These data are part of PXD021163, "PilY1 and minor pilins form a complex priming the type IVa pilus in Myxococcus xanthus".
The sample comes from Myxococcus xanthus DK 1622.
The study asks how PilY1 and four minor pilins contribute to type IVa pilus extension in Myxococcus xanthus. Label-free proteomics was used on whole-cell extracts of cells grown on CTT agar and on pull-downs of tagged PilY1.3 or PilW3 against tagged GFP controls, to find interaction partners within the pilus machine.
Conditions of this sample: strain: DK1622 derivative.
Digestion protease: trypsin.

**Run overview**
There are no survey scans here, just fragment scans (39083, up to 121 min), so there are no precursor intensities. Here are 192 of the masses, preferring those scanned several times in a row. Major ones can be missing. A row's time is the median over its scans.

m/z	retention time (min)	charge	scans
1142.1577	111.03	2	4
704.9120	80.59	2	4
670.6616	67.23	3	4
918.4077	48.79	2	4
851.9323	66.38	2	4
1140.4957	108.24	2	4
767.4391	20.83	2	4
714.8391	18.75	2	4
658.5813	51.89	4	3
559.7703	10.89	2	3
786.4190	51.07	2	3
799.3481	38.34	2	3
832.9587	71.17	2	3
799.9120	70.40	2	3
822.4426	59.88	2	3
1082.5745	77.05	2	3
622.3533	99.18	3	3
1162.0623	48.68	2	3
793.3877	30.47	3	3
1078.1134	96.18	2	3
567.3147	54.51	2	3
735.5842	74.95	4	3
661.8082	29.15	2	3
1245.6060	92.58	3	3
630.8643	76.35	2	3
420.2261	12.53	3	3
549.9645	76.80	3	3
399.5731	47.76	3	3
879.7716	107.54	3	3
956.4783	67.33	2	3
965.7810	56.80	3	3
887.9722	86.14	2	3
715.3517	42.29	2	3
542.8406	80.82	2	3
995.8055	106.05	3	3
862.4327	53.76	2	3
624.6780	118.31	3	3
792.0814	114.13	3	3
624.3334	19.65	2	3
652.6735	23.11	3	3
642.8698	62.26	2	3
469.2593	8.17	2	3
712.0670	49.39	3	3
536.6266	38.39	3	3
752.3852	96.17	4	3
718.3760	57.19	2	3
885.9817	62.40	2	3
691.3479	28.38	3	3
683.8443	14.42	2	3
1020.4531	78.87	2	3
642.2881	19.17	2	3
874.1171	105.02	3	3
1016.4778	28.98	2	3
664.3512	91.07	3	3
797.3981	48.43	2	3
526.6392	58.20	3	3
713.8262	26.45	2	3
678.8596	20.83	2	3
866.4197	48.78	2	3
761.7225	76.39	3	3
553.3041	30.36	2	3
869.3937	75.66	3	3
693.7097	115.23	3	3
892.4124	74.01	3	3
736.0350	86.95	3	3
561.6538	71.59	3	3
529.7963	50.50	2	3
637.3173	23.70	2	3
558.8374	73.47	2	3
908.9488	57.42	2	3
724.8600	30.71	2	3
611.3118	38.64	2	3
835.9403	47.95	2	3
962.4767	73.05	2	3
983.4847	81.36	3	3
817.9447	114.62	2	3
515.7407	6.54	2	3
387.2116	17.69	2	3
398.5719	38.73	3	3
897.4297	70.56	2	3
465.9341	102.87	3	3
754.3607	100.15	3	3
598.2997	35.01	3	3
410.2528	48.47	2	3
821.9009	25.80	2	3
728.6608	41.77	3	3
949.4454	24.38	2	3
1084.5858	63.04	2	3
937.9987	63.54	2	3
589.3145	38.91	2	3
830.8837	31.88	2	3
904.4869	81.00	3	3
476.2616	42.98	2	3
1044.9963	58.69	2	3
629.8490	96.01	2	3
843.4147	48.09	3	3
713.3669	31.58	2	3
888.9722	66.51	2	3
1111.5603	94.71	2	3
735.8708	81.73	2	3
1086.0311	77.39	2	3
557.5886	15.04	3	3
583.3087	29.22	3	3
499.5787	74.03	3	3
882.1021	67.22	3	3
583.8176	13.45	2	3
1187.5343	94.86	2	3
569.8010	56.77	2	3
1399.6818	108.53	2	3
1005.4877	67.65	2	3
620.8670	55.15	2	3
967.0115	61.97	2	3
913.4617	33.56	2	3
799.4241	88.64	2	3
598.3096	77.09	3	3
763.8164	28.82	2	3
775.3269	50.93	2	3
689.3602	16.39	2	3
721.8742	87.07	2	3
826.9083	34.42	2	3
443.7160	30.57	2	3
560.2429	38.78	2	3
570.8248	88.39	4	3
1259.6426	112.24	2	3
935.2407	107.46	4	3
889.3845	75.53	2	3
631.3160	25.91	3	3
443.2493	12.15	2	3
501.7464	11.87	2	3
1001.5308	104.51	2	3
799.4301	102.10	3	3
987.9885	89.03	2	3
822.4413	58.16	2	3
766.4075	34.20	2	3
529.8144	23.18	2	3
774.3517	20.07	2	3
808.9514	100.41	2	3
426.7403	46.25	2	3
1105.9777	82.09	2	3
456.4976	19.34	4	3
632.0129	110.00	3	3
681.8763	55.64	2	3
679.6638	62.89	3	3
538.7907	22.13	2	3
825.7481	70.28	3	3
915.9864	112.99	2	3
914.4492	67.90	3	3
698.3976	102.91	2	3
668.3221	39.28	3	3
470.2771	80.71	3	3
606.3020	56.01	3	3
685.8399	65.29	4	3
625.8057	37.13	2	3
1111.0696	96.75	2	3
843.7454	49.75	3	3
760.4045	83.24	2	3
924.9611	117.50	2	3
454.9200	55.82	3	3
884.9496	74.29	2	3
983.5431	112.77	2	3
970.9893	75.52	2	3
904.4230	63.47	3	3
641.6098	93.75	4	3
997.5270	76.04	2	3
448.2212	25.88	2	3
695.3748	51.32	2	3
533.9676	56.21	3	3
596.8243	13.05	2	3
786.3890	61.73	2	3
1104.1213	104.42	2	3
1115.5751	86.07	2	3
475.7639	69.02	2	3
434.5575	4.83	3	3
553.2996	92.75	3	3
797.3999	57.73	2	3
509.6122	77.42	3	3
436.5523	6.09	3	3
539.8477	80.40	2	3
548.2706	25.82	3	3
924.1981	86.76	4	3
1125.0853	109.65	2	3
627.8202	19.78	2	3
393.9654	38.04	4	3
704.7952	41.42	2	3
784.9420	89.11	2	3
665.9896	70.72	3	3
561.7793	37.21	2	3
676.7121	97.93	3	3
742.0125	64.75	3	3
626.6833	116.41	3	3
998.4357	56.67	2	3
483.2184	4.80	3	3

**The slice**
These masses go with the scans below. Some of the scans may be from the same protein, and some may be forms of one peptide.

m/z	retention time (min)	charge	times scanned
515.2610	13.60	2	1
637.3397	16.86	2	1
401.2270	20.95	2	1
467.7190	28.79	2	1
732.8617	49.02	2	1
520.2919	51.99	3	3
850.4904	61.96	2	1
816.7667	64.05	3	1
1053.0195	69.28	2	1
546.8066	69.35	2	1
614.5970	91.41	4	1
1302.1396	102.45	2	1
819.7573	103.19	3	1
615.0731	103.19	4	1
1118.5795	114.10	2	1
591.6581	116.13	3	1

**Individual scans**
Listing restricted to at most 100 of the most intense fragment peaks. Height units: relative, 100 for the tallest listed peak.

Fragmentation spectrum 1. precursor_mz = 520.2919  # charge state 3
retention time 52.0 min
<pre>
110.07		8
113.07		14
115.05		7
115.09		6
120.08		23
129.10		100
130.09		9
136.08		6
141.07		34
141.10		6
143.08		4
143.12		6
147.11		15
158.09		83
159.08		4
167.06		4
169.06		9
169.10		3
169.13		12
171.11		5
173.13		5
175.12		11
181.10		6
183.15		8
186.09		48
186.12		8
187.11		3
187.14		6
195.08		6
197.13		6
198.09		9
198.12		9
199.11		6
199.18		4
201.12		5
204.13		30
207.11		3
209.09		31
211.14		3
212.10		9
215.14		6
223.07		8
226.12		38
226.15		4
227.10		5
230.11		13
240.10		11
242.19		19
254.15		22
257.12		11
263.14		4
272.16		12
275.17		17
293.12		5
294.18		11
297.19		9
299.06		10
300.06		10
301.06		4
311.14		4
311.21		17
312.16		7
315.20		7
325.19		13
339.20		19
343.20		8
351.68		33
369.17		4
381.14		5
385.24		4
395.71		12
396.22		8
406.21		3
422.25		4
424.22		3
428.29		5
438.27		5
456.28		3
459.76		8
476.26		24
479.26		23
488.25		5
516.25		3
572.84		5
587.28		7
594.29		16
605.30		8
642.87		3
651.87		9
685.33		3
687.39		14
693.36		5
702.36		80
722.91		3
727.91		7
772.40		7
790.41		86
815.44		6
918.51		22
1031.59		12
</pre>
What it could be:
1. NAAGTILKPVDGFAGK (confidence 0.99)
Peak identities: immonium F 120.08; y1-18 129.10; y1-17 130.09; y1 147.11; a2 158.09; b2-17 169.06; b2 186.09; y2-18 186.12; y2-17 187.11; y2 204.13; int. AGT-18 212.10; int. AGT 230.11; b3-17 240.10; int. GTI-18 254.15; b3 257.12; int. GTI 272.16; y3 275.17; int. PVD 312.16; int. AGTI 343.20; int. PVDG 369.17; int. GTIL 385.24; y8^2 395.71; y9^2 459.76; y5 479.26; int. PVDGF 516.25; y11^2 572.84; int. PVDGFA 587.28; y6 594.29; y13-18^2 642.87; y13^2 651.87; y14^2 687.39; y7 693.36; y15^2 722.91; y8-18 772.40; y8 790.41; y9 918.51; y10 1031.59

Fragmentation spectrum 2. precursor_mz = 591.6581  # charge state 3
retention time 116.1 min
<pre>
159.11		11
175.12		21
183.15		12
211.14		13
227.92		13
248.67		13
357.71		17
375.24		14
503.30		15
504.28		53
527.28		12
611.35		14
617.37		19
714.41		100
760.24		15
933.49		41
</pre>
What it could be:
1. APLTIGFLMDPLETVR (confidence 0.90)
Peak identities: y1 175.12; int. PL-28 183.15; int. PL 211.14; y6^2 357.71; y3 375.24; y4 504.28; y5 617.37; y6 714.41

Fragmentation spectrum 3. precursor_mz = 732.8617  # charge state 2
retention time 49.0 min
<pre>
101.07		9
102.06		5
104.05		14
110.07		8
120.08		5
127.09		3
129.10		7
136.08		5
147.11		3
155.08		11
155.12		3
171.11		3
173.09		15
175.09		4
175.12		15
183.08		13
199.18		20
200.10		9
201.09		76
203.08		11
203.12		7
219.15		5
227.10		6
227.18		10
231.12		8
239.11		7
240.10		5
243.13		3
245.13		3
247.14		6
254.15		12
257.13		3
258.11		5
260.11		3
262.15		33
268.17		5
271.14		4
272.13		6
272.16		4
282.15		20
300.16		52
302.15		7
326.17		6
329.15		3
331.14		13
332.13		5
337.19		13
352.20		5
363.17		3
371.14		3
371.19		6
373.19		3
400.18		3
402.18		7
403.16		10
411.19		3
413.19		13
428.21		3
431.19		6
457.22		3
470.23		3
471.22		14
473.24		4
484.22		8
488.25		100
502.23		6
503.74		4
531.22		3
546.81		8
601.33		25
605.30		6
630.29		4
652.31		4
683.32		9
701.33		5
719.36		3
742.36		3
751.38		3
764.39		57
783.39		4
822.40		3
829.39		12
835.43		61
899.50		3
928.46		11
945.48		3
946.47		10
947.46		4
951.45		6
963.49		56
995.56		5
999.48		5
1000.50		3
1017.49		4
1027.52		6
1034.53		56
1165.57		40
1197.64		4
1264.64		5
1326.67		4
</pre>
What it could be:
1. EAVMAQAYIPESR (confidence 0.99)
Peak identities: immonium Q 101.07; a1 102.06; immonium M 104.05; immonium Y 136.08; int. AV 171.11; a2 173.09; int. MA-28 175.09; y1 175.12; b2-18 183.08; int. AQ 200.10; b2 201.09; int. MA 203.08; int. VM-28 203.12; int. PE 227.10; int. VM 231.12; y2-17 245.13; y2 262.15; int. AQA 271.14; a3 272.16; b3-18 282.15; b3 300.16; int. AVM 302.15; int. MAQ 331.14; int. QAY 363.17; int. AVMA 373.19; int. MAQA 402.18; b4-18 413.19; b4 431.19; y4-18 470.23; y4-17 471.22; b5-18 484.22; y4 488.25; b5 502.23; y5 601.33; b6 630.29; b7-18 683.32; b7 701.33; y6 764.39; y7 835.43; y8-18 945.48; y8-17 946.47; y8 963.49; y9-17 1017.49; y9 1034.53; y10 1165.57; y11 1264.64

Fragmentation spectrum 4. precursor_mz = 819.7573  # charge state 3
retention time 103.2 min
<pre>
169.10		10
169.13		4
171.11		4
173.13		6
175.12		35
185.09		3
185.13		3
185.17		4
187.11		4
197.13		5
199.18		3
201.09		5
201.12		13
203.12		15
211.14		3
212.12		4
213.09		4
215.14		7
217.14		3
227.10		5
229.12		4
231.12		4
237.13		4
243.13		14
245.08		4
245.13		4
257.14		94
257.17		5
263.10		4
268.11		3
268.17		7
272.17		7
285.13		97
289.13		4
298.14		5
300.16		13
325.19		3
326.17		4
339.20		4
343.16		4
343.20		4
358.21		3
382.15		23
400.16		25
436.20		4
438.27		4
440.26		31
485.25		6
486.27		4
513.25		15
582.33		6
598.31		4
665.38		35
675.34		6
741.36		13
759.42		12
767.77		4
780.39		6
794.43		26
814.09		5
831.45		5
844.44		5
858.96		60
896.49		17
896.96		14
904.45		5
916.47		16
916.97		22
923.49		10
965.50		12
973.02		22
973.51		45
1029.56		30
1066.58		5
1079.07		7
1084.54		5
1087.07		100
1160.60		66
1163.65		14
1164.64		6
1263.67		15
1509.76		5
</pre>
What it could be:
1. HFDILDEAPRPVSSLDVLFMR (confidence 0.99)
Peak identities: int. AP 169.10; int. PV-28 169.13; int. SL-28 173.13; y1 175.12; int. VS 187.11; int. PV 197.13; int. EA 201.09; int. SL 201.12; int. DI 229.12; int. DE 245.08; a2 257.14; int. FD 263.10; b2 285.13; y2-17 289.13; int. EAP 298.14; b3-18 382.15; b3 400.16; y3-17 436.20; int. RPVS 440.26; a4 485.25; b4 513.25; y5 665.38; b6 741.36; y6 780.39; y14^2 794.43; precursor-17^3 814.09; y15^2 858.96; b16^2 896.96; y16^2 916.47; y16^2+i 916.97; y17^2 973.02; y18^2 1029.56; y19^2 1087.07; y20^2 1160.60; y11 1263.67

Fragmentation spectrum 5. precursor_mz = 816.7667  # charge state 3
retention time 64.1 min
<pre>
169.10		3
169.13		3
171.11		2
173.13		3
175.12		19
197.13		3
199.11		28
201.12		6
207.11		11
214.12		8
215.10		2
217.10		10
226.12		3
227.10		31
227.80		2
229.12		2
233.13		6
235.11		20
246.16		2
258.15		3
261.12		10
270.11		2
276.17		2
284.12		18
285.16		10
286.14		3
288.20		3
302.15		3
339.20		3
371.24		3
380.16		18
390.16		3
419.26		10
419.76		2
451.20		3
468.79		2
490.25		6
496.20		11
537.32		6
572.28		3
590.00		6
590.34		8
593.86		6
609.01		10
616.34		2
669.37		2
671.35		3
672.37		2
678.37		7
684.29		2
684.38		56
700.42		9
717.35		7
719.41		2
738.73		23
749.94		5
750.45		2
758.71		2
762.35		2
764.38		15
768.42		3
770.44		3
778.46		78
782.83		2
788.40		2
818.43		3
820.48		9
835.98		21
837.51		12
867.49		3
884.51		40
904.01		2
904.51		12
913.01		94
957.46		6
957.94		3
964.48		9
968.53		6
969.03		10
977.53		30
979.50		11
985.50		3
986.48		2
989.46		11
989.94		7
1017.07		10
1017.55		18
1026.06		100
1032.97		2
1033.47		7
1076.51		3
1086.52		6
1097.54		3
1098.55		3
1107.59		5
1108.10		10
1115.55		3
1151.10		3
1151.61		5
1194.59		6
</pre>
What it could be:
1. FSYPEGPN(deam)GVNVLHVPVNRPVR (confidence 0.99)
Peak identities: int. VP-28 169.13; y1 175.12; int. VP 197.13; int. PE-28 199.11; a2 207.11; int. VN 214.12; b2-18 217.10; int. PE 227.10; int. YP-28 233.13; b2 235.11; int. YP 261.12; int. GPN(deam) 270.11; int. PEG 284.12; y3 371.24; b3-18 380.16; int. YPE 390.16; y7^2 419.26; y8^2 468.79; y9^2 537.32; y10^2 593.86; y19^3 684.38; y12^2 700.42; y20^3 738.73; y14^2 778.46; y7-17 820.48; y15^2 835.98; y7 837.51; y16^2 884.51; y17-17^2 904.51; y17^2 913.01; y18-18^2 968.53; y18-17^2 969.03; y18^2 977.53; y19-18^2 1017.07; y19-17^2 1017.55; y19^2 1026.06; y20^2 1107.59; y21^2 1151.10

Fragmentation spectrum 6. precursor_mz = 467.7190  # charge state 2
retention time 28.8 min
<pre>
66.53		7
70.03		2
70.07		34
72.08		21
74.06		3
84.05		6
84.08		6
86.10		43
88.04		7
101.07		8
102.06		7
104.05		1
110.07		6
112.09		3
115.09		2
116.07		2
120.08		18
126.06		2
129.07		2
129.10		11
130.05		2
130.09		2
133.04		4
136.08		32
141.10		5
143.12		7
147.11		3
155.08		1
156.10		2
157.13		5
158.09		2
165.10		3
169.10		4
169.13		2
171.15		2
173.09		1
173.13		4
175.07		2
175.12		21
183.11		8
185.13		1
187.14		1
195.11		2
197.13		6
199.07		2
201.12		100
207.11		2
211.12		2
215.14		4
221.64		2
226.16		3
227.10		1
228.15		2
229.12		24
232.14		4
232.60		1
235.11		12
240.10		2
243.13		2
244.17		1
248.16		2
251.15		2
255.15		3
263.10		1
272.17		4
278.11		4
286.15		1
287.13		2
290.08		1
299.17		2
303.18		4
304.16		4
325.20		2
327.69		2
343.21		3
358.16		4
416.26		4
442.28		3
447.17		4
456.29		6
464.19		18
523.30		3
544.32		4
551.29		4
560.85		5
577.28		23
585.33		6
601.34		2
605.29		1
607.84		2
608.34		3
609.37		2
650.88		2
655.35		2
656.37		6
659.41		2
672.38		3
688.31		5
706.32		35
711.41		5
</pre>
What it could be:
1. DLEIC(cam)ER (confidence 0.99)
Peak identities: immonium E-18 84.05; immonium L/I 86.10; a1 88.04; immonium E 102.06; immonium R-17 112.09; immonium C(cam) 133.04; y1-17 158.09; y1 175.12; a2 201.12; int. LE-28 215.14; b2 229.12; int. LE 243.13; y2-18 286.15; y2-17 287.13; int. C(cam)E 290.08; y2 304.16; b3 358.16; y3-17 447.17; y3 464.19; y4 577.28; y5-18 688.31; y5 706.32
Likely interfering peptide: DFQQIAGR, charge 2, m/z 467.74; its peaks: y2 232.14; b2 263.10; y3 303.18; y4 416.26; y5 544.32; y6 672.38

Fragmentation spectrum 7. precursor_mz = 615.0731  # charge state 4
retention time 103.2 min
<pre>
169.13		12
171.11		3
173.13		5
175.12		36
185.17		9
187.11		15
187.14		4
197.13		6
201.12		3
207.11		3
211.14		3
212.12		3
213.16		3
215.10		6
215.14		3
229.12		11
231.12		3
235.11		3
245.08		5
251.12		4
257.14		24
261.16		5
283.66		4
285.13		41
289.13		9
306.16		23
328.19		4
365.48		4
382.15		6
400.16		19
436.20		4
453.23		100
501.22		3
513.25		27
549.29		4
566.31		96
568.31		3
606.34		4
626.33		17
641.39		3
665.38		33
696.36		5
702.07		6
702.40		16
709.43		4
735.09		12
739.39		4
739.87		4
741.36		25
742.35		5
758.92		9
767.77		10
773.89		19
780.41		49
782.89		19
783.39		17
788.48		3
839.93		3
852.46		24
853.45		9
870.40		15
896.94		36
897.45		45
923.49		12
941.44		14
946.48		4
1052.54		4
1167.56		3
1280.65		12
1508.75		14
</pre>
The same neutral mass as scan 4, in a different charge state and at about the same time. Recurring here: that scan's b2, b3, b4, b6, b16^2, y1, y5 and y6.
What it could be:
1. HFDILDEAPRPVSSLDVLFMR (confidence 0.99)
Peak identities: int. PV-28 169.13; int. SL-28 173.13; y1 175.12; int. VL-28 185.17; int. VS 187.11; int. PV 197.13; int. SL 201.12; int. VL 213.16; int. DV 215.10; int. DI 229.12; int. DE 245.08; a2 257.14; int. LF 261.16; y4^2 283.66; b2 285.13; y2-17 289.13; y2 306.16; int. LDV 328.19; b3-18 382.15; b3 400.16; y3-17 436.20; y3 453.23; b4 513.25; y4-17 549.29; y4 566.31; b5 626.33; y5 665.38; b6 741.36; y13^2 758.92; b14-18^2 773.89; y6 780.41; b14^2 782.89; b7 870.40; b16^2 896.94; b16^2+i 897.45; b8 941.44; b17^2 946.48

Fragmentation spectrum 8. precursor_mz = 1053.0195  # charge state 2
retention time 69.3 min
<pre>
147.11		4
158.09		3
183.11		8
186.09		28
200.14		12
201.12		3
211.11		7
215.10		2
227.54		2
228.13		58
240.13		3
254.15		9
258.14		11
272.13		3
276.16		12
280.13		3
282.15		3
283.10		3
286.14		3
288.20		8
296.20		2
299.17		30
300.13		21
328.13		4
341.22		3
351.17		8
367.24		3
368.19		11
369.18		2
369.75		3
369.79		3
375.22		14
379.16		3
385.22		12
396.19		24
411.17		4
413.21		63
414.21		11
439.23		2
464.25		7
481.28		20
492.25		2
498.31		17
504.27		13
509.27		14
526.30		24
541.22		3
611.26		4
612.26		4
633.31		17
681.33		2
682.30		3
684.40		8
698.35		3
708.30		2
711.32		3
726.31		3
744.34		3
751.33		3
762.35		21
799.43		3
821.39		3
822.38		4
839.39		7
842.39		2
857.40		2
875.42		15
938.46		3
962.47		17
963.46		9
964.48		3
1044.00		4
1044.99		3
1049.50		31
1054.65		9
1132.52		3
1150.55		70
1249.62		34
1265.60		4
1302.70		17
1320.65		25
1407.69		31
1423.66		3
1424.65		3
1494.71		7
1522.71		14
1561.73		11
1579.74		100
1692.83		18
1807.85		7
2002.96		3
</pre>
What it could be: unknown

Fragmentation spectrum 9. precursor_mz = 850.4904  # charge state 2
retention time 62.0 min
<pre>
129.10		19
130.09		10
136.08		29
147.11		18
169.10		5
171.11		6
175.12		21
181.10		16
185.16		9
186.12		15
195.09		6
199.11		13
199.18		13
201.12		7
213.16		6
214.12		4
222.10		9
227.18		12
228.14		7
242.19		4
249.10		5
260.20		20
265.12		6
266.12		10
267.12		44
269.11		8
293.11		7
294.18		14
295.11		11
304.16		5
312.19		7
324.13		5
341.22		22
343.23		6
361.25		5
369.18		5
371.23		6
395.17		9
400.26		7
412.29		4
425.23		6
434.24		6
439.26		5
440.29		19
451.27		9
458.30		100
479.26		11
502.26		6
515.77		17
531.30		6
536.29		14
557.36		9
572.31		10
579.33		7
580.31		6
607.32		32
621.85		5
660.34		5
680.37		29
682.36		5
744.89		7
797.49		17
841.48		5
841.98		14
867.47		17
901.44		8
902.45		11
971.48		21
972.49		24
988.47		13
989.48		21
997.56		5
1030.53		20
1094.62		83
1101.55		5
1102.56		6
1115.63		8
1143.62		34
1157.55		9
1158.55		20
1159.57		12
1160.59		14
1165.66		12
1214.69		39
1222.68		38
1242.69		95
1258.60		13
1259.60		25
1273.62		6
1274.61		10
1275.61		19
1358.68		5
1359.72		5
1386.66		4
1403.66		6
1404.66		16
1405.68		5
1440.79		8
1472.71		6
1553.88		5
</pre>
What it could be:
1. RLPAQATEYIVPTLK (confidence 0.99)
Peak identities: y1-18 129.10; y1-17 130.09; immonium Y 136.08; y1 147.11; y2-18 242.19; y2 260.20; int. PTL-18 294.18; int. PTL 312.19; y3-18 343.23; y3 361.25; b8-18^2 425.23; b8^2 434.24; y4-18 440.29; y4 458.30; b9^2 515.77; y5 557.36; b10^2 572.31; b11^2 621.85; precursor-18^2 841.48; precursor-17^2 841.98; b8 867.47; b9 1030.53; b10 1143.62; a11 1214.69; b11 1242.69; b13 1440.79; b14 1553.88
Likely interfering peptide: ILNVTGEPVDEMGPVK, charge 2, m/z 849.44; its peaks: b2 227.18; b3 341.22; y4 400.26; y5 531.30; y6 660.34; y9 971.48; y11 1157.55; y12 1258.60

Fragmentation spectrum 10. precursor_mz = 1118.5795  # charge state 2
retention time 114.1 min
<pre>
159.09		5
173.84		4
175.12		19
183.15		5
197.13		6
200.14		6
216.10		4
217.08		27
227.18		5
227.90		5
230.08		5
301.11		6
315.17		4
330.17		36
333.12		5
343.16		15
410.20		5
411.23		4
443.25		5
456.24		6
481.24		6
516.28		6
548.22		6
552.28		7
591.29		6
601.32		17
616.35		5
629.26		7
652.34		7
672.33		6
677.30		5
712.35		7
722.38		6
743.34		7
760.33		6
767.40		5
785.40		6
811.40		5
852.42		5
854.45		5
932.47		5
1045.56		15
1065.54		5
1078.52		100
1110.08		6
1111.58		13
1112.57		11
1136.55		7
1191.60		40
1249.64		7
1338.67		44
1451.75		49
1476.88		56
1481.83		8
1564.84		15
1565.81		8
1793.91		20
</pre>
What it could be:
1. SELLNN(deam)ILFLPEAASTFAER (confidence 0.55)
2. SELLN(deam)NILFLPEAASTFAER (confidence 0.45)
The doubt is over which residue is modified.
Peak identities, assuming the first: y1 175.12; b2 217.08; int. LL 227.18; int. NN(deam) 230.08; b3 330.17; int. LNN(deam) 343.16; b4 443.25; int. LLNN(deam) 456.24; b6 672.33; b7-18 767.40; b7 785.40; y8 852.42; b9 1045.56; y10 1078.52; precursor-17^2 1110.08; y11 1191.60; y12 1338.67; y13 1451.75; y14 1564.84; y16 1793.91

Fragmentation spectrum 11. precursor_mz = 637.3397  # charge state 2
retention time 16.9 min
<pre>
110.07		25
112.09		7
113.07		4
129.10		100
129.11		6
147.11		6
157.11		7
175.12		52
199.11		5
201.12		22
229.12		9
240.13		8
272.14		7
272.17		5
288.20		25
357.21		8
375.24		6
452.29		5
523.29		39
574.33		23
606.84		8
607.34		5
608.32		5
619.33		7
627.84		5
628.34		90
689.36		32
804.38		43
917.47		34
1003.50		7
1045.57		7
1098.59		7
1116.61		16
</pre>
What it could be:
1. VEKLDDGQTIR (confidence 0.99)
Peak identities: immonium R-17 112.09; y1-18 157.11; y1 175.12; a2 201.12; b2 229.12; y2 288.20; b3 357.21; b4-18 452.29; y9^2 523.29; y5 574.33; precursor-18^2 628.34; y6 689.36; y7 804.38; y8 917.47; y9 1045.57

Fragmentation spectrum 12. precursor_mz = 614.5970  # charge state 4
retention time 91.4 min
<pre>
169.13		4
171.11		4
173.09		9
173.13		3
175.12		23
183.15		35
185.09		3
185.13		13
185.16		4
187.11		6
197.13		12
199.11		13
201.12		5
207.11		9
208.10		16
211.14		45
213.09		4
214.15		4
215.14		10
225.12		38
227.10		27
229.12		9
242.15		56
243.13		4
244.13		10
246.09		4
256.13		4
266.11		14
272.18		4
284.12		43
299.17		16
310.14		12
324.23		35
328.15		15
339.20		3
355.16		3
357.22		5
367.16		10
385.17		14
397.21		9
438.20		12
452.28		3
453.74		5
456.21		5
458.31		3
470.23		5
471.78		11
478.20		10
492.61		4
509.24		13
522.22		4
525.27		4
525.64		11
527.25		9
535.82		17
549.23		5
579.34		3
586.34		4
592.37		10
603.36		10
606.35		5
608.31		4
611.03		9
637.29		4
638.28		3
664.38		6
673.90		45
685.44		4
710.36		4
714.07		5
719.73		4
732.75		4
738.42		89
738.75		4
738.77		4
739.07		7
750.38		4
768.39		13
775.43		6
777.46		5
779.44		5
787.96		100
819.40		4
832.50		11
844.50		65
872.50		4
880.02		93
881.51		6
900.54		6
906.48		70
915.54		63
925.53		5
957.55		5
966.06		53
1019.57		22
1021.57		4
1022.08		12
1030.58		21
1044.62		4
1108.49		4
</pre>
What it could be:
1. LQGPETAAIVEYIKSLRTPNVR (confidence 0.99)
Peak identities: int. TP-28 171.11; int. TA 173.09; int. SL-28 173.13; y1 175.12; int. TP 199.11; int. SL 201.12; a2 214.15; b2-17 225.12; int. PE 227.10; int. VE 229.12; b2 242.15; int. TAA 244.13; int. GPE-18 266.11; int. GPE 284.12; b3 299.17; int. PET-18 310.14; int. PET 328.15; int. TAAI 357.22; int. GPET 385.17; int. PETAA 470.23; y8^2 471.78; y12^3 492.61; b5 525.27; y13^3 525.64; y9^2 535.82; y10^2 592.37; b6-18 608.31; y11^2 673.90; y12^2 738.42; y20^3 738.75; b8-18 750.38; b8 768.39; y13-17^2 779.44; y13^2 787.96; y14^2 844.50; y15^2 880.02; y16^2 915.54; y17-17^2 957.55; y17^2 966.06; y18-18^2 1021.57; y18^2 1030.58
Likely interfering peptide: LAGPLLAAFTVR, charge 2, m/z 614.88; its peaks: b2 185.13; b4 339.20; b5 452.28; y6 664.38; y7 777.46; y10 1044.62

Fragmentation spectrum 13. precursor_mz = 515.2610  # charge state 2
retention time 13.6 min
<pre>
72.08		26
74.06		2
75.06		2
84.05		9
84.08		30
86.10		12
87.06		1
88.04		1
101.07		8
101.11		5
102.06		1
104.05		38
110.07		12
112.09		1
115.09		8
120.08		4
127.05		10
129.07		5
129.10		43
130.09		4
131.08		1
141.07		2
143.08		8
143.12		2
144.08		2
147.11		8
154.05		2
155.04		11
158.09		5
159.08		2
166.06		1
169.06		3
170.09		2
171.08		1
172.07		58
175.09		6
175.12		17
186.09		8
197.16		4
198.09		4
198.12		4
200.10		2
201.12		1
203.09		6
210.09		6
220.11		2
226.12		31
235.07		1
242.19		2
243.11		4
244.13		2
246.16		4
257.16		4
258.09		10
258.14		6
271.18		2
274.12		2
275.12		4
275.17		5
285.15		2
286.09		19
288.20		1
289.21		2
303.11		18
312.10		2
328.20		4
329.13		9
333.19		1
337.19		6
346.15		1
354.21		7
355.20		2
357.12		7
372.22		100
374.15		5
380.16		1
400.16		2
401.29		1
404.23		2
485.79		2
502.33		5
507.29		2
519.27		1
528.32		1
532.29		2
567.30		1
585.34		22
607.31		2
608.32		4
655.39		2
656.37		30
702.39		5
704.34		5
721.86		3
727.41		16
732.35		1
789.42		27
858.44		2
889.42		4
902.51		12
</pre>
What it could be:
1. GNMAAGGVPQK (confidence 0.99)
Peak identities: immonium V 72.08; immonium Q-17 84.05; immonium K-17 84.08; immonium N 87.06; immonium Q 101.07; immonium K 101.11; immonium M 104.05; int. AA-28 115.09; int. AG 129.07; y1-18 129.10; y1-17 130.09; int. AA 143.08; a2 144.08; y1 147.11; b2-17 155.04; b2 172.07; int. MA-28 175.09; int. AGG 186.09; int. PQ-28 198.12; int. AAG 200.10; int. MA 203.09; int. PQ 226.12; y2-18 257.16; y2-17 258.14; int. MAA 274.12; a3 275.12; y2 275.17; int. AGGV 285.15; b3-17 286.09; b3 303.11; a4 346.15; y3-18 354.21; y3-17 355.20; b4-17 357.12; y3 372.22; b4 374.15; y5 528.32; y6 585.34; y7 656.37; y8 727.41; y9 858.44

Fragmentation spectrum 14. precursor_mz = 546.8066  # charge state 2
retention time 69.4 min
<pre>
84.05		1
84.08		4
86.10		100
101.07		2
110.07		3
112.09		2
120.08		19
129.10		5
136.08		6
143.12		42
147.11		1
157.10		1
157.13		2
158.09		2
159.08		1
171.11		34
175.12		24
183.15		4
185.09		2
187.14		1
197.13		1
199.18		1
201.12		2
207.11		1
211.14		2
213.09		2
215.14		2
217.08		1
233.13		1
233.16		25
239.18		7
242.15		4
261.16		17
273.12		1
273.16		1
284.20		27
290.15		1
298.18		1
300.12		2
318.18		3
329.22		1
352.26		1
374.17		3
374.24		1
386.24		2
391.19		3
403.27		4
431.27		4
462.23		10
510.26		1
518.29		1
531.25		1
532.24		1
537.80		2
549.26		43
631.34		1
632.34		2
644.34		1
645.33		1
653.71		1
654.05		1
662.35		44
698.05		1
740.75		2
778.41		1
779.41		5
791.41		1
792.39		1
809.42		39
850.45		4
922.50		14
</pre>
What it could be:
1. GILFLSATDR (confidence 0.99)
Peak identities: immonium L/I 86.10; immonium R-17 112.09; immonium F 120.08; a2 143.12; y1-17 158.09; int. SA 159.08; b2 171.11; y1 175.12; int. LS 201.12; int. TD 217.08; int. LF-28 233.16; int. LF 261.16; y2-17 273.12; b3 284.20; y2 290.15; y3-17 374.17; int. ILF 374.24; y3 391.19; a4 403.27; b4 431.27; y4 462.23; y5-18 531.25; y5-17 532.24; precursor-18^2 537.80; y5 549.26; y6-18 644.34; y6-17 645.33; y6 662.35; y7-18 791.41; y7-17 792.39; y7 809.42; y8 922.50

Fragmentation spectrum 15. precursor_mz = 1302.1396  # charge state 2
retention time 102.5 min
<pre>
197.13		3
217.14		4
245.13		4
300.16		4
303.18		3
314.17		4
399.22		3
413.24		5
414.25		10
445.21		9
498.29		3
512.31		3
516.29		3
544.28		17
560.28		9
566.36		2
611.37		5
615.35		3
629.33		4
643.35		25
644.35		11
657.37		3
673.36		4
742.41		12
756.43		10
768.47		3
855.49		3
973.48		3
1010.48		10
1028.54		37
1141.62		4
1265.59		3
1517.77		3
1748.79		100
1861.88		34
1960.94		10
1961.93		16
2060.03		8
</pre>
What it could be:
1. MLAEVVVLPQEEYENWIQEQR (confidence 0.99)
Peak identities: a2 217.14; b2 245.13; int. AEV 300.16; y2 303.18; int. LAE 314.17; int. AEVV 399.22; int. LAEV 413.24; b4 445.21; a5 516.29; b5 544.28; y4 560.28; a6 615.35; b6 643.35; y5 673.36; b7 742.41; b8 855.49; y7 973.48; y9 1265.59; y13 1748.79; y14 1861.88; y15 1960.94; y16 2060.03

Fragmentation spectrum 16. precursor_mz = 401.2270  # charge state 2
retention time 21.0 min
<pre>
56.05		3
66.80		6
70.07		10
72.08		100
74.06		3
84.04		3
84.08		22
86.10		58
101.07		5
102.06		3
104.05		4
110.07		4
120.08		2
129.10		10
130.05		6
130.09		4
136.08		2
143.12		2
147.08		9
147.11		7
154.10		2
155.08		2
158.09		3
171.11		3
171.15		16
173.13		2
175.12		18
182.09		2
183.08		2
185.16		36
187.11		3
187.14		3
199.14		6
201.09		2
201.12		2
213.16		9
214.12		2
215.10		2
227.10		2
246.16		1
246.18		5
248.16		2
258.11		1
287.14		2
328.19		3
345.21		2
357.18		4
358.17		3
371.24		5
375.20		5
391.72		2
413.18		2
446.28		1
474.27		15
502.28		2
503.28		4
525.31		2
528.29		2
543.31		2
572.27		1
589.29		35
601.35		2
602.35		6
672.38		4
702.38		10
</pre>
What it could be:
1. VLDVAER (confidence 0.99)
Peak identities: immonium V 72.08; immonium E-18 84.04; immonium L/I 86.10; immonium E 102.06; int. VA-28 143.12; y1-17 158.09; int. VA 171.11; y1 175.12; int. AE-18 183.08; a2 185.16; int. DV-28 187.11; int. AE 201.09; b2 213.16; int. DV 215.10; y2-17 287.14; b3 328.19; y3-17 358.17; y3 375.20; y4 474.27; y5-17 572.27; y5 589.29; y6 702.38

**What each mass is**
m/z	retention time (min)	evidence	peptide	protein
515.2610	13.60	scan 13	GNMAAGGVPQK	gshB
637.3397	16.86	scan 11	VEKLDDGQTIR	coxB
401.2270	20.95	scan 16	VLDVAER	gshB
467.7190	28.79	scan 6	DLEIC(cam)ER	gshB
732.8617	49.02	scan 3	EAVMAQAYIPESR	gshB
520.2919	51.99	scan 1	NAAGTILKPVDGFAGK	gshB
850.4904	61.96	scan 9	RLPAQATEYIVPTLK	coxB
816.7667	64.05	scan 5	FSYPEGPN(deam)GVNVLHVPVNRPVR	coxB
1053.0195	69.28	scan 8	unassigned	-
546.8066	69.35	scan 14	GILFLSATDR	gshB
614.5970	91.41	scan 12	LQGPETAAIVEYIKSLRTPNVR	coxB
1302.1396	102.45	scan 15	MLAEVVVLPQEEYENWIQEQR	coxB
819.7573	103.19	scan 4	HFDILDEAPRPVSSLDVLFMR	gshB
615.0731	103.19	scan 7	HFDILDEAPRPVSSLDVLFMR	gshB
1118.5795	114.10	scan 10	SELLNN(deam)ILFLPEAASTFAER (site uncertain)	coxB
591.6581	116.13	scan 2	APLTIGFLMDPLETVR	gshB

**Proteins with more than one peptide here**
- Scans 1, 2, 3, 4, 6, 7, 13, 14 and 16: 8 peptides of Glutathione synthetase (gshB, Q1DGC3). These scans cover residues 2-17, 68-88, 157-182, 197-209, 237-247, 254-260 and 308-314 of its 322 residues.
- Scans 5, 9, 10, 11, 12 and 15: 6 peptides of cytochrome-c oxidase (coxB, Q1CZF2). These scans cover residues 2-21, 54-68, 116-137, 193-213, 272-282 and 314-335 of its 348 residues.